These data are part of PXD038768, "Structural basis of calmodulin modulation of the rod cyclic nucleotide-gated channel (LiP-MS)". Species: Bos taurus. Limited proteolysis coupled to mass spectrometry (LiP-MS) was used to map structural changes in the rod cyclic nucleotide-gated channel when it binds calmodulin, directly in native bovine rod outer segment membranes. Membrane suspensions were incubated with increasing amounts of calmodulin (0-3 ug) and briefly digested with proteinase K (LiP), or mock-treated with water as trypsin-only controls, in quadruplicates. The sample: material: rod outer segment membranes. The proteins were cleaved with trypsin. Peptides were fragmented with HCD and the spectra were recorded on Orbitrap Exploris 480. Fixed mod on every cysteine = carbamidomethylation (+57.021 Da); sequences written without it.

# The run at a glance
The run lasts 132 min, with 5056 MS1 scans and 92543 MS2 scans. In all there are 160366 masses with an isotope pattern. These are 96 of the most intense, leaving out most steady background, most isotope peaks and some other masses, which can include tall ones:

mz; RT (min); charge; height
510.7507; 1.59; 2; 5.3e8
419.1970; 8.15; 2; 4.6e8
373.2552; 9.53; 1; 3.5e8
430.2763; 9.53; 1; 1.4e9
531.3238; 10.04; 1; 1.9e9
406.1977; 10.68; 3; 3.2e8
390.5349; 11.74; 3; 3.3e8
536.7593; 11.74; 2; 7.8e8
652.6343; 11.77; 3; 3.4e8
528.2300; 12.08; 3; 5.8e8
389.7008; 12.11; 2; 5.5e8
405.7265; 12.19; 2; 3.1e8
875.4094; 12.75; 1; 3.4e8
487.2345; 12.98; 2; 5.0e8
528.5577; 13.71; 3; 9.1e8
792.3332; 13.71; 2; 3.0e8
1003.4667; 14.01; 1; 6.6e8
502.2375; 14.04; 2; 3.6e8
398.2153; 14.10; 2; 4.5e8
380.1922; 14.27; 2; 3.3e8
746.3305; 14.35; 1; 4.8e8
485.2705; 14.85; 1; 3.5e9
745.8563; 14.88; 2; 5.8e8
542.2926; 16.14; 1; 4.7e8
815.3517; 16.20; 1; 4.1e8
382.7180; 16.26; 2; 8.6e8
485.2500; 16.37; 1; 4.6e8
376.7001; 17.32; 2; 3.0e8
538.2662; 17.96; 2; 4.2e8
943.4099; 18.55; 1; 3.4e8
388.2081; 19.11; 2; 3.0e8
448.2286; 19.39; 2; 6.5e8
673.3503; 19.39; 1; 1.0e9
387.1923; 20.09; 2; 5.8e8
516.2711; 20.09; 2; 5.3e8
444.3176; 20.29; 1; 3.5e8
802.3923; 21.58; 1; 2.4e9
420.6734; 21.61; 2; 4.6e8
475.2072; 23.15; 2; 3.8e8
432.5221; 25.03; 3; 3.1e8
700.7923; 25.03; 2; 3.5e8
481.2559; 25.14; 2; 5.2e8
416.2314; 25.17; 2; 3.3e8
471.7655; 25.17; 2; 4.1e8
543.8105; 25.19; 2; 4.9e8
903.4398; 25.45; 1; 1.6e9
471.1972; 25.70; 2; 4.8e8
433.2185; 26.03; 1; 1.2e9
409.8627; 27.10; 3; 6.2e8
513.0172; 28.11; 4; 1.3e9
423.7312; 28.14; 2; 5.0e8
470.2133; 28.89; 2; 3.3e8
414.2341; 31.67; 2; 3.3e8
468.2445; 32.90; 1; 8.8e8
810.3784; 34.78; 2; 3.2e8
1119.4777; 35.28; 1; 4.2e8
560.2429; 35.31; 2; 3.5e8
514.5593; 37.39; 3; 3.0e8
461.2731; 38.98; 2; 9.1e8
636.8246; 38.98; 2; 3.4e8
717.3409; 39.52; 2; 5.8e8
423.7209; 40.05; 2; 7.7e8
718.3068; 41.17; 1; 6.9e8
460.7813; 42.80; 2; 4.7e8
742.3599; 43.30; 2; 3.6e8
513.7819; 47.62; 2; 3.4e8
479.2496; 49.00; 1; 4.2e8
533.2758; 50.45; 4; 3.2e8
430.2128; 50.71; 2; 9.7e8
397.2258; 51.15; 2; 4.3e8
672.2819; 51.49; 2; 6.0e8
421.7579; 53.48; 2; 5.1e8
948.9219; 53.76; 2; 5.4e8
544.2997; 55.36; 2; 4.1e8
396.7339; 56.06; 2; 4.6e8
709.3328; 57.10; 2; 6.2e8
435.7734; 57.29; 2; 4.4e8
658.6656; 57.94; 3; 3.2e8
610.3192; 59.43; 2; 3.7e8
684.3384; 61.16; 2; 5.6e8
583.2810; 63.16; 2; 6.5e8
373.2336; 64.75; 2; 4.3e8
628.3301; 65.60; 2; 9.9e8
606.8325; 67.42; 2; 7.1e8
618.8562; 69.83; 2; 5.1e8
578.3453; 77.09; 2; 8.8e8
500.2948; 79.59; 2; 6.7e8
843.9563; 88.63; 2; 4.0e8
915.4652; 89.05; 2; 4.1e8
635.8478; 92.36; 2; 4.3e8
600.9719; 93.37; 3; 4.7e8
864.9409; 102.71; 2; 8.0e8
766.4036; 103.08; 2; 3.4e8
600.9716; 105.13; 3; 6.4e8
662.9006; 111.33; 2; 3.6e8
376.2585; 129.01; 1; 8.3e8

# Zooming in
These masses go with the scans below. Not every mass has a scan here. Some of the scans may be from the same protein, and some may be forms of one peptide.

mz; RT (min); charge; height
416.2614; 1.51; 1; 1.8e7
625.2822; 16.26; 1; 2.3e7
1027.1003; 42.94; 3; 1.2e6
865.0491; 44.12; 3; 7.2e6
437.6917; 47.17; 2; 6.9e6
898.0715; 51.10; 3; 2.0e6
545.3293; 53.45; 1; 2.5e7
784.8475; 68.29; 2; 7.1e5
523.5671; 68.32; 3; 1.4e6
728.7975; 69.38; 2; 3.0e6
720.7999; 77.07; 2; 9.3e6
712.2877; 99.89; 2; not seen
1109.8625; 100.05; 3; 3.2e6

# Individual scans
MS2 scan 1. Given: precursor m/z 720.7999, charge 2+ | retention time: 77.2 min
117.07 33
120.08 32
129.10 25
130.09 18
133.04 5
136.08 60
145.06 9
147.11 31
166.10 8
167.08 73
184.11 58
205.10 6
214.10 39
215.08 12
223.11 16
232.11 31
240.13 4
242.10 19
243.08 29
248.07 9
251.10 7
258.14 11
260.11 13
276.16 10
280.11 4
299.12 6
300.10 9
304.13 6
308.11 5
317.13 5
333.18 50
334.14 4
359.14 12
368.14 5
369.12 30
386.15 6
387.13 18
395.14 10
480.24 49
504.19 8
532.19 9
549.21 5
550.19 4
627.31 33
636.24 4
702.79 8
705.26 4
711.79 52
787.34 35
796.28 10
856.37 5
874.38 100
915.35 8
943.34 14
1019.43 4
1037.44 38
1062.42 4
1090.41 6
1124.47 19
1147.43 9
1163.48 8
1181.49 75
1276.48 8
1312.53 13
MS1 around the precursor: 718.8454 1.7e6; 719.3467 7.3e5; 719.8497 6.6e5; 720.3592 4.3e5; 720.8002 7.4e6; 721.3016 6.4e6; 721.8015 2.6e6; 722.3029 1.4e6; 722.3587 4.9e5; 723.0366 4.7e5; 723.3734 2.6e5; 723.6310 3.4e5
Proposed peptides:
1) QMGSYSCFFGEK - 99%
Source protein: Embigin (EMB, A0AAA9SGX1)
Matched peaks:
  117.07 int. GS-CO
  120.08 imm. F
  129.10 y1-H2O
  130.09 y1-NH3
  133.04 imm. C(cam)
  136.08 imm. Y
  145.06 int. GS
  147.11 y1
  205.10 int. FG
  223.11 int. SY-CO
  232.11 a2
  242.10 b2-H2O
  243.08 b2-NH3
  248.07 int. SC
  251.10 int. SY
  258.14 y2-H2O
  260.11 b2
  276.16 y2
  280.11 int. CF-CO
  299.12 b3-H2O
  300.10 b3-NH3
  308.11 int. CF
  317.13 b3
  333.18 y3
  334.14 int. FGE
  386.15 b4-H2O
  387.13 b4-NH3
  395.14 int. SCF
  480.24 y4
  549.21 b5-H2O
  550.19 b5-NH3
  627.31 y5
  636.24 b6-H2O
  711.79 p-H2O++
  787.34 y6
  796.28 b7-H2O
  856.37 y7-H2O
  874.38 y7
  943.34 b8-H2O
  1019.43 y8-H2O
  1037.44 y8
  1090.41 b9-H2O
  1124.47 y9
  1147.43 b10-H2O
  1163.48 y10-H2O
  1181.49 y10
  1276.48 b11-H2O
  1312.53 y11

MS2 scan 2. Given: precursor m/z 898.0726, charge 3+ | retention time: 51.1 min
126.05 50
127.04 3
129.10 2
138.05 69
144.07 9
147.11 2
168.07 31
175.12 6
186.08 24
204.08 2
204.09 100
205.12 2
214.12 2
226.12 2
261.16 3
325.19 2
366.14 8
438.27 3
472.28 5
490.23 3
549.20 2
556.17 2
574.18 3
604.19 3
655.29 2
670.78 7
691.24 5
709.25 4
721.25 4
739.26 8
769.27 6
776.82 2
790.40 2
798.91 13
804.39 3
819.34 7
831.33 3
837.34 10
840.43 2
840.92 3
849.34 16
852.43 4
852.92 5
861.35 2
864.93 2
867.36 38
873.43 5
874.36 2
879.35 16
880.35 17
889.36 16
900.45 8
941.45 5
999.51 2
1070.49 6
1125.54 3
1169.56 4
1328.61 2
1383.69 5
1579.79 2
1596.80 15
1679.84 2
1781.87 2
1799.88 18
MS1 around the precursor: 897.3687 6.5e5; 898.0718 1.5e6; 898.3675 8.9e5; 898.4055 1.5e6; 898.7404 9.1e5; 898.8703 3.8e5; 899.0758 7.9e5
Proposed peptides:
1) N(HexNAc3Hex3)VTLVEHSNMPVEK - 90%
Source protein: Embigin (EMB, A0AAA9SGX1)
Matched peaks:
  129.10 y1-H2O
  138.05 oxonium HexNAc fragment
  144.07 oxonium HexNAc fragment
  147.11 y1
  168.07 oxonium HexNAc-2H2O
  186.08 oxonium HexNAc-H2O
  204.09 oxonium HexNAc
  214.12 b2
  366.14 oxonium HexHexNAc
  472.28 y4
  798.91 Y0++
  804.39 y7
  900.45 Y1++
  941.45 y8
  1070.49 y9
  1125.54 b10
  1169.56 y10
  1383.69 y12
  1596.80 Y0
  1799.88 Y1

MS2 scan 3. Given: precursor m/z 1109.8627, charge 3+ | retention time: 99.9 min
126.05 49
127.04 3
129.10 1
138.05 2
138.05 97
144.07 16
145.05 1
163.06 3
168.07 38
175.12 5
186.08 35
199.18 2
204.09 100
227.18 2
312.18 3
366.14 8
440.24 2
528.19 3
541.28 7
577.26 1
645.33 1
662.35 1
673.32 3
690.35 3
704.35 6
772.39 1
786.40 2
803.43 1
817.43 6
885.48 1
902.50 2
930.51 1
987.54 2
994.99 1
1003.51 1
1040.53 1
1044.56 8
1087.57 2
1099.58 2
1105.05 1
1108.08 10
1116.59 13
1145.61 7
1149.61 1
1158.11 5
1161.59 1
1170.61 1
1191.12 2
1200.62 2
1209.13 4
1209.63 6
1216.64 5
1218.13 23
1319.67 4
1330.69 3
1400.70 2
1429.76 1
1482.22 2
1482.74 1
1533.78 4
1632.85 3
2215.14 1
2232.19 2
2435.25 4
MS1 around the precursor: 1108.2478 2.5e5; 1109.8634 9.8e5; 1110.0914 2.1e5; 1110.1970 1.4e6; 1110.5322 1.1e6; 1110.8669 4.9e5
Proposed peptides:
1) LLEGNYLVN(HexNAc3Hex3)ATGGILYTQHR - 90%
Source protein: Embigin (EMB, A0AAA9SGX1)
Matched peaks:
  138.05 oxonium HexNAc fragment
  144.07 oxonium HexNAc fragment
  168.07 oxonium HexNAc-2H2O
  175.12 y1
  186.08 oxonium HexNAc-H2O
  199.18 a2
  204.09 oxonium HexNAc
  227.18 b2
  312.18 y2
  366.14 oxonium HexHexNAc
  440.24 y3
  528.19 oxonium Hex2HexNAc
  541.28 y4
  662.35 a6
  673.32 b6-NH3
  690.35 b6
  704.35 y5
  786.40 b7-NH3
  803.43 b7
  817.43 y6
  885.48 b8-NH3
  902.50 b8
  930.51 y7
  987.54 y8
  994.99 y18-NH3++
  1003.51 y18++
  1044.56 y9
  1087.57 b10
  1116.59 Y0++
  1145.61 y10
  1170.61 b11-H2O
  1216.64 y11
  1218.13 Y1++
  1319.67 Y2++
  1330.69 y12
  1400.70 Y3++
  1429.76 y13
  2232.19 Y0
  2435.25 Y1

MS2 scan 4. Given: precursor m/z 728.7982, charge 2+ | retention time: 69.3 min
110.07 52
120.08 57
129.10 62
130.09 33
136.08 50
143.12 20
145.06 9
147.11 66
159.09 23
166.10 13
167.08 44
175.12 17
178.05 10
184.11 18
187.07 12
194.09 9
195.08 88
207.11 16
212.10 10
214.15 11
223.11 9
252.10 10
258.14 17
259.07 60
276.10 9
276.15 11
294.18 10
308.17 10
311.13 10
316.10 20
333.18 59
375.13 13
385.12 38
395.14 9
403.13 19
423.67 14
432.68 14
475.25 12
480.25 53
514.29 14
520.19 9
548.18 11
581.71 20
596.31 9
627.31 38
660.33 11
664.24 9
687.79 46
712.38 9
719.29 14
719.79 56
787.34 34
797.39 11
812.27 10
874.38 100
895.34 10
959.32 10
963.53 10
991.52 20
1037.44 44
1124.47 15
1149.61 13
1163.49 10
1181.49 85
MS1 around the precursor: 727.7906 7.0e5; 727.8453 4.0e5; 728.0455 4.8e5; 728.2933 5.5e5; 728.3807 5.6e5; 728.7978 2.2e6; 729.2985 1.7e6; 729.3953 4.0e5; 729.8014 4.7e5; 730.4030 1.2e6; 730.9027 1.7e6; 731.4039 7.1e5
Against scan 1, the neutral mass is about 16.00 Da heavier. Shared peaks include scan 1's y3, y4, y5, y6, y7, y8, y9 and y10. Moved by the same mass: that scan's b2 to 276.10.
Proposed peptides:
1) QM(ox)GSYSCFFGEK - 99%
Source protein: Embigin (EMB, A0AAA9SGX1)
Matched peaks:
  120.08 imm. F
  129.10 y1-H2O
  130.09 y1-NH3
  136.08 imm. Y
  145.06 int. GS
  147.11 y1
  187.07 int. GE
  212.10 b2-CH4SO
  258.14 y2-H2O
  259.07 b2-NH3
  276.10 b2
  276.15 y2
  316.10 b3-NH3
  333.18 y3
  395.14 int. SCF
  403.13 b4-NH3
  480.25 y4
  627.31 y5
  719.79 p-H2O++
  787.34 y6
  812.27 b7-H2O
  874.38 y7
  1037.44 y8
  1124.47 y9
  1163.49 y10-H2O
  1181.49 y10

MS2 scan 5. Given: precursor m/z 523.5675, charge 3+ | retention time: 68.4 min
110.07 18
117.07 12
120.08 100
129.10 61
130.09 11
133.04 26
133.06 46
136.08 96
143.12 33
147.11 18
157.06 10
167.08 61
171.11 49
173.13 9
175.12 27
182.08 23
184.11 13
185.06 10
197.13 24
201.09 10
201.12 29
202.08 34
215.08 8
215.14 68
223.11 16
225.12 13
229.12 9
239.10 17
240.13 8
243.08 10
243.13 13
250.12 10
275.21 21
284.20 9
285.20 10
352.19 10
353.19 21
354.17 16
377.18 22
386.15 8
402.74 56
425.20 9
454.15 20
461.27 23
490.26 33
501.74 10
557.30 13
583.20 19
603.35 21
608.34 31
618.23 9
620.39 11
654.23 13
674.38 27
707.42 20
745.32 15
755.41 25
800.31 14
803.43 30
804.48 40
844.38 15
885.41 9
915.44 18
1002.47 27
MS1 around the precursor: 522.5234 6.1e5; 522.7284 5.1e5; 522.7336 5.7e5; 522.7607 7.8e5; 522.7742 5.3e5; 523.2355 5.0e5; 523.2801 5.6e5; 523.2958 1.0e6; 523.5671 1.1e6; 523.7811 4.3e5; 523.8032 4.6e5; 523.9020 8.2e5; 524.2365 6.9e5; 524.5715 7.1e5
Against scan 1, the neutral mass is about 128.10 Da heavier. The peaks in common include that scan's y1. Shifted by that mass: scan 1's y3 to 461.27 (y4 here), y4 to 608.34 (y5 here), y5 to 755.41 (y6 here), y6 to 915.44 (y7 here), y7 to 1002.47 (y8 here).
Proposed peptides:
1) QMGSYSCFFGEKK - 99%
Source protein: Embigin (EMB, A0AAA9SGX1)
Matched peaks:
  120.08 imm. F
  129.10 y1-H2O
  130.09 y1-NH3
  133.04 imm. C(cam)
  136.08 imm. Y
  147.11 y1
  243.08 b2-NH3
  275.21 y2
  386.15 b4-H2O
  461.27 y4
  501.74 y8++
  608.34 y5
  755.41 y6
  915.44 y7
  1002.47 y8

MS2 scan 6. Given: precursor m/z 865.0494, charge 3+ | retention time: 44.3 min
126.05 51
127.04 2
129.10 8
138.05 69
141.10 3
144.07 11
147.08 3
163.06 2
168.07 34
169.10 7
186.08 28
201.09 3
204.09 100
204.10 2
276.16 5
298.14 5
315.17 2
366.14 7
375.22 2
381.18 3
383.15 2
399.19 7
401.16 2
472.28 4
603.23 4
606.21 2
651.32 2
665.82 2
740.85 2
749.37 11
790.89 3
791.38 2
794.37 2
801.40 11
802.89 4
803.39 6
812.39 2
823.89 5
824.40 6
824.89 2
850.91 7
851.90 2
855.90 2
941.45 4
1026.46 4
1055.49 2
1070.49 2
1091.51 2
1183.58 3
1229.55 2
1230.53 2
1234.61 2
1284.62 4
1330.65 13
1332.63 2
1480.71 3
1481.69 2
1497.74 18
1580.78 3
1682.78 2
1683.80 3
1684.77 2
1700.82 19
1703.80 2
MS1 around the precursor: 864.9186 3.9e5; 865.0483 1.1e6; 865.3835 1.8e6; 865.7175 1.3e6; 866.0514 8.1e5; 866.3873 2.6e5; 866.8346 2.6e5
Proposed peptides:
1) N(HexNAc3Hex3)VTLEHSNMPVEK - 90%
Source protein: a variant or close relative of Embigin (EMB, A0AAA9SGX1)
Matched peaks:
  129.10 y1-H2O
  138.05 oxonium HexNAc fragment
  144.07 oxonium HexNAc fragment
  168.07 oxonium HexNAc-2H2O
  186.08 oxonium HexNAc-H2O
  204.09 oxonium HexNAc
  276.16 y2
  298.14 b3-NH3
  315.17 b3
  366.14 oxonium HexHexNAc
  375.22 y3
  472.28 y4
  749.37 Y0++
  850.91 Y1++
  941.45 y8
  1026.46 b9
  1070.49 y9
  1183.58 y10
  1284.62 y11
  1497.74 Y0
  1700.82 Y1

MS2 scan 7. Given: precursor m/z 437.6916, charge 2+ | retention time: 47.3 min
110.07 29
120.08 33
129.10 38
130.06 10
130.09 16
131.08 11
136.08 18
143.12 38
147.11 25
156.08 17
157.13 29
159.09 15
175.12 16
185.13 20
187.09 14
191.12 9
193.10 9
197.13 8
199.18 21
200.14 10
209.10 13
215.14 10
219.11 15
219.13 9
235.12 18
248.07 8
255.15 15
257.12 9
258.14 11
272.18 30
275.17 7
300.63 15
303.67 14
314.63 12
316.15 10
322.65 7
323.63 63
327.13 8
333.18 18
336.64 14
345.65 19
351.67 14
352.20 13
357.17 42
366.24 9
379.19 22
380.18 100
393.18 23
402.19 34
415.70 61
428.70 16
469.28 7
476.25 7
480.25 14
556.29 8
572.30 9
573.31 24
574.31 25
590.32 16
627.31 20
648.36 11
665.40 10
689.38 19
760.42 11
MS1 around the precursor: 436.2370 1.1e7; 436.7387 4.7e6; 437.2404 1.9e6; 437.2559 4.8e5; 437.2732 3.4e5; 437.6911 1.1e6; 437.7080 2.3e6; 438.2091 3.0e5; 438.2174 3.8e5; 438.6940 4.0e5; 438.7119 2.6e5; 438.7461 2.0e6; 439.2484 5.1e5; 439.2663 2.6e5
Against scan 1, the neutral mass is about 566.22 Da lighter. The peaks in common include scan 1's y1, y3, y4 and y5.
Proposed peptides:
1) SCFFGEK - 65%
Source protein: Embigin (EMB, A0AAA9SGX1), if the peptide is right
Matched peaks:
  120.08 imm. F
  129.10 y1-H2O
  130.09 y1-NH3
  147.11 y1
  248.07 b2
  258.14 y2-H2O
  316.15 y3-NH3
  333.18 y3
  480.25 y4
  627.31 y5

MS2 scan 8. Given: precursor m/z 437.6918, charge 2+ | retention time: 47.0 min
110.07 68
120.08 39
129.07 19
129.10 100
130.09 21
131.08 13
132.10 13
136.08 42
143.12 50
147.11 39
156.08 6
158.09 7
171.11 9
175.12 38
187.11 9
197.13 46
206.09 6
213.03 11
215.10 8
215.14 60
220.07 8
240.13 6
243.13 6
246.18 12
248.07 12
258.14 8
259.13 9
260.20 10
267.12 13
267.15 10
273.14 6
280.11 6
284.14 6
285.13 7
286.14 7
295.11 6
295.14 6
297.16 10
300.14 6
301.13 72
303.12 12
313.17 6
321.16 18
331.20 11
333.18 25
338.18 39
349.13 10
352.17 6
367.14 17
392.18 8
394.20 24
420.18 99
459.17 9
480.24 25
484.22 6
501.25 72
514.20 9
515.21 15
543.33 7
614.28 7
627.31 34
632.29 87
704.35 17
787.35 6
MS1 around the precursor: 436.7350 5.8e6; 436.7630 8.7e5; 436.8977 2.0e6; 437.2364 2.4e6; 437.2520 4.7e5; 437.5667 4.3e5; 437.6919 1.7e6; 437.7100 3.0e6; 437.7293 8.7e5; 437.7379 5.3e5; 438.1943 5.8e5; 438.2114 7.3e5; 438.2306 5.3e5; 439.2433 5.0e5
Relative to scan 1, the neutral mass is about 566.22 Da lighter. The peaks in common include that scan's y1, y3, y4, y5 and y6.
Proposed peptides:
1) SCFFGEK - 99%
Source protein: Embigin (EMB, A0AAA9SGX1)
Matched peaks:
  120.08 imm. F
  129.10 y1-H2O
  130.09 y1-NH3
  147.11 y1
  220.07 a2
  248.07 b2
  258.14 y2-H2O
  259.13 y2-NH3
  333.18 y3
  480.24 y4
  627.31 y5
  787.35 y6

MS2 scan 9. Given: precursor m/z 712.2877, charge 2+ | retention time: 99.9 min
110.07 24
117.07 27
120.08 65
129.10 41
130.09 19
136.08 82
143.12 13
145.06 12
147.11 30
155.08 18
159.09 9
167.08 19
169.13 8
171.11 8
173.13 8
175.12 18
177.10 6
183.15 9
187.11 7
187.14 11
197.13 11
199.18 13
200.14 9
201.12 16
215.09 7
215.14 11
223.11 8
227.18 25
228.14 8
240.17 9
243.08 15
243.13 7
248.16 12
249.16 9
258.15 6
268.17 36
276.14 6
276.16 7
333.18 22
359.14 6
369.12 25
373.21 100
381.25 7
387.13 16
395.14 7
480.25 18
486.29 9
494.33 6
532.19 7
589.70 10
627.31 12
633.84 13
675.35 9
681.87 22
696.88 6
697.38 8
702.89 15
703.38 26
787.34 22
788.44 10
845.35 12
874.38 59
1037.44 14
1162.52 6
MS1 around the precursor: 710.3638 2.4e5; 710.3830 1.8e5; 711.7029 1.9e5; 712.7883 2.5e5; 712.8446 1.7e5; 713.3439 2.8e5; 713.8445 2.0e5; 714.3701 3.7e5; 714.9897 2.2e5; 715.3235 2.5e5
Relative to scan 1, this peptide measures about 17.02 Da lighter. Recurring here: scan 1's y1, y2, y3, y4, y5, y6, y7 and y8. Shifted by that mass: that scan's b2 to 243.08.
Proposed peptides:
1) (pyro)-QMGSYSCFFGEK - 99%
Source protein: Embigin (EMB, A0AAA9SGX1)
Matched peaks:
  120.08 imm. F
  129.10 y1-H2O
  130.09 y1-NH3
  136.08 imm. Y
  147.11 y1
  215.09 a2
  243.08 b2
  258.15 y2-H2O
  276.16 y2
  333.18 y3
  359.14 a4
  369.12 b4-H2O
  387.13 b4
  395.14 int. SCF
  480.25 y4
  532.19 b5-H2O
  627.31 y5
  787.34 y6
  874.38 y7
  1037.44 y8

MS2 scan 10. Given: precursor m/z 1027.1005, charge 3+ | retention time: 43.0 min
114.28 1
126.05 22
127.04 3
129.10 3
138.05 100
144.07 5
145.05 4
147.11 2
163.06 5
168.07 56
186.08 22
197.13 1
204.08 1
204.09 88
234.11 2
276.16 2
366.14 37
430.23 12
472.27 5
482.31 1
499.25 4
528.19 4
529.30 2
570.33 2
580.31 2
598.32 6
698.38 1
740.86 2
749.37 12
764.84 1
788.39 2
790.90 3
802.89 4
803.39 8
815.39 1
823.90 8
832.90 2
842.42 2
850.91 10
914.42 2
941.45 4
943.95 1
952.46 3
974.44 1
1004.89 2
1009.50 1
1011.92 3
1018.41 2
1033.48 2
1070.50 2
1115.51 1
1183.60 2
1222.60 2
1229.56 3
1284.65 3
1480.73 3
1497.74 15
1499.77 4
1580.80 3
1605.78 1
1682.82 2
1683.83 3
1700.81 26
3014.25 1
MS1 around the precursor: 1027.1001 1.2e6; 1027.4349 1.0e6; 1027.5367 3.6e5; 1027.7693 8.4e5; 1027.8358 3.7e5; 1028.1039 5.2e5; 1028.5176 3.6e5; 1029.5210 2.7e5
Proposed peptides:
1) N(HexNAc3Hex6)VTLEHSNMPVEK - 90%
Source protein: a variant or close relative of Embigin (EMB, A0AAA9SGX1)
Matched peaks:
  129.10 y1-H2O
  138.05 oxonium HexNAc fragment
  144.07 oxonium HexNAc fragment
  147.11 y1
  168.07 oxonium HexNAc-2H2O
  186.08 oxonium HexNAc-H2O
  197.13 int. PV
  204.09 oxonium HexNAc
  276.16 y2
  366.14 oxonium HexHexNAc
  472.27 y4
  528.19 oxonium Hex2HexNAc
  749.37 Y0++
  850.91 Y1++
  941.45 y8
  952.46 Y2++
  1033.48 Y3++
  1070.50 y9
  1183.60 y10
  1222.60 b11
  1284.65 y11
  1497.74 Y0
  1700.81 Y1

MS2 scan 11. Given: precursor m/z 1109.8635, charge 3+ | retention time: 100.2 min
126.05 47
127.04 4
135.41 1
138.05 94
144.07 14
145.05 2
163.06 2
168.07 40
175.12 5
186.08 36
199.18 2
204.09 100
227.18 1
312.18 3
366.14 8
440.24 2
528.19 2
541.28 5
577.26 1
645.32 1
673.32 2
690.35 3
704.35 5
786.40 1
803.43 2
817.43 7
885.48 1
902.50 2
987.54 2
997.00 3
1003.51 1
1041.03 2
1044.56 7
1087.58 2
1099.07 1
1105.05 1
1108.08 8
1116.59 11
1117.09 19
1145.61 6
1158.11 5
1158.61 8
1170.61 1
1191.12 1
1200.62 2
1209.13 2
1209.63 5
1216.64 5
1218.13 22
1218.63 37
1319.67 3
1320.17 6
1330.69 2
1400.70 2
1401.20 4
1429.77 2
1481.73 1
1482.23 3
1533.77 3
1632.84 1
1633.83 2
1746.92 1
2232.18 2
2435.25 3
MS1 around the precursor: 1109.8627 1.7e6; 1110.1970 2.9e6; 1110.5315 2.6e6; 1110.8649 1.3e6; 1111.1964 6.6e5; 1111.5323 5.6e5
Proposed peptides:
1) LLEGNYLVN(HexNAc3Hex3)ATGGILYTQHR - 90%
Source protein: Embigin (EMB, A0AAA9SGX1)
Matched peaks:
  138.05 oxonium HexNAc fragment
  144.07 oxonium HexNAc fragment
  168.07 oxonium HexNAc-2H2O
  175.12 y1
  186.08 oxonium HexNAc-H2O
  199.18 a2
  204.09 oxonium HexNAc
  227.18 b2
  312.18 y2
  366.14 oxonium HexHexNAc
  440.24 y3
  528.19 oxonium Hex2HexNAc
  541.28 y4
  673.32 b6-NH3
  690.35 b6
  704.35 y5
  786.40 b7-NH3
  803.43 b7
  817.43 y6
  885.48 b8-NH3
  902.50 b8
  987.54 y8
  1003.51 y18++
  1044.56 y9
  1087.58 b10
  1116.59 Y0++
  1117.09 Y0++ iso1
  1145.61 y10
  1170.61 b11-H2O
  1216.64 y11
  1218.13 Y1++
  1218.63 Y1++ iso1
  1319.67 Y2++
  1320.17 Y2++ iso1
  1330.69 y12
  1400.70 Y3++
  1401.20 Y3++ iso1
  1481.73 Y4++
  1482.23 Y4++ iso1
  2232.18 Y0
  2435.25 Y1

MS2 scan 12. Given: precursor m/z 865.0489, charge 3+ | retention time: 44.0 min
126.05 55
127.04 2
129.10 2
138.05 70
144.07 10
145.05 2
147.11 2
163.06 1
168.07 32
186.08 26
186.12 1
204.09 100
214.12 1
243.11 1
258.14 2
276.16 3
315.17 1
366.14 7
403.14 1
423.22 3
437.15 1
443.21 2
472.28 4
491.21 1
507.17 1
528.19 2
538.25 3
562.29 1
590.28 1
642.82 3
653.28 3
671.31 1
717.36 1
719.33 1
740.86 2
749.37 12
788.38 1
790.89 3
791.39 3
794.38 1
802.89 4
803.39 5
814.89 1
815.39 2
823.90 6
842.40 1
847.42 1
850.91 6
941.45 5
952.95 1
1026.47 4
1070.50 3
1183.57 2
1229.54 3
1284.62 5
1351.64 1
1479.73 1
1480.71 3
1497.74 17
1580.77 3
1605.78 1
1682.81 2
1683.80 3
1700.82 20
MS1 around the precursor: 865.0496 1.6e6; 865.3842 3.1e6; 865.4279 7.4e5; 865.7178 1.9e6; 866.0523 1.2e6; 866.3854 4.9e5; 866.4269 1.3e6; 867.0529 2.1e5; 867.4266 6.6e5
Proposed peptides:
1) N(HexNAc3Hex3)VTLEHSNMPVEK - 90%
Source protein: a variant or close relative of Embigin (EMB, A0AAA9SGX1)
Matched peaks:
  129.10 y1-H2O
  138.05 oxonium HexNAc fragment
  144.07 oxonium HexNAc fragment
  147.11 y1
  168.07 oxonium HexNAc-2H2O
  186.08 oxonium HexNAc-H2O
  186.12 a2
  204.09 oxonium HexNAc
  214.12 b2
  258.14 y2-H2O
  276.16 y2
  315.17 b3
  366.14 oxonium HexHexNAc
  472.28 y4
  528.19 oxonium Hex2HexNAc
  642.82 y11++
  717.36 y6
  749.37 Y0++
  850.91 Y1++
  941.45 y8
  1026.47 b9
  1070.50 y9
  1183.57 y10
  1284.62 y11
  1351.64 b12
  1497.74 Y0
  1700.82 Y1

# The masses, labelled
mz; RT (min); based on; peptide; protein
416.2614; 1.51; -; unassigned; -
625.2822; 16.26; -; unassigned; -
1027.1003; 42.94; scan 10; N(HexNAc3Hex6)VTLEHSNMPVEK; a variant or close relative of EMB
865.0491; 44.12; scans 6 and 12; N(HexNAc3Hex3)VTLEHSNMPVEK; a variant or close relative of EMB
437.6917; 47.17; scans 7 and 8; SCFFGEK; EMB
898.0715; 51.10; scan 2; N(HexNAc3Hex3)VTLVEHSNMPVEK; EMB
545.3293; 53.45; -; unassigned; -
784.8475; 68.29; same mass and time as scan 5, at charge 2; QMGSYSCFFGEKK; EMB
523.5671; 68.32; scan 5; QMGSYSCFFGEKK; EMB
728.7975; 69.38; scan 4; QM(ox)GSYSCFFGEK; EMB
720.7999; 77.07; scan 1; QMGSYSCFFGEK; EMB
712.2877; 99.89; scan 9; (pyro)-QMGSYSCFFGEK; EMB
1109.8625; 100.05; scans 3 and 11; LLEGNYLVN(HexNAc3Hex3)ATGGILYTQHR; EMB

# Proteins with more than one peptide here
- Scans 1, 2, 3, 4, 5, 6, 8, 9, 10, 11 and 12: 6 peptides of Embigin (EMB, A0AAA9SGX1) or of its close relatives. Scan 7 may belong here too.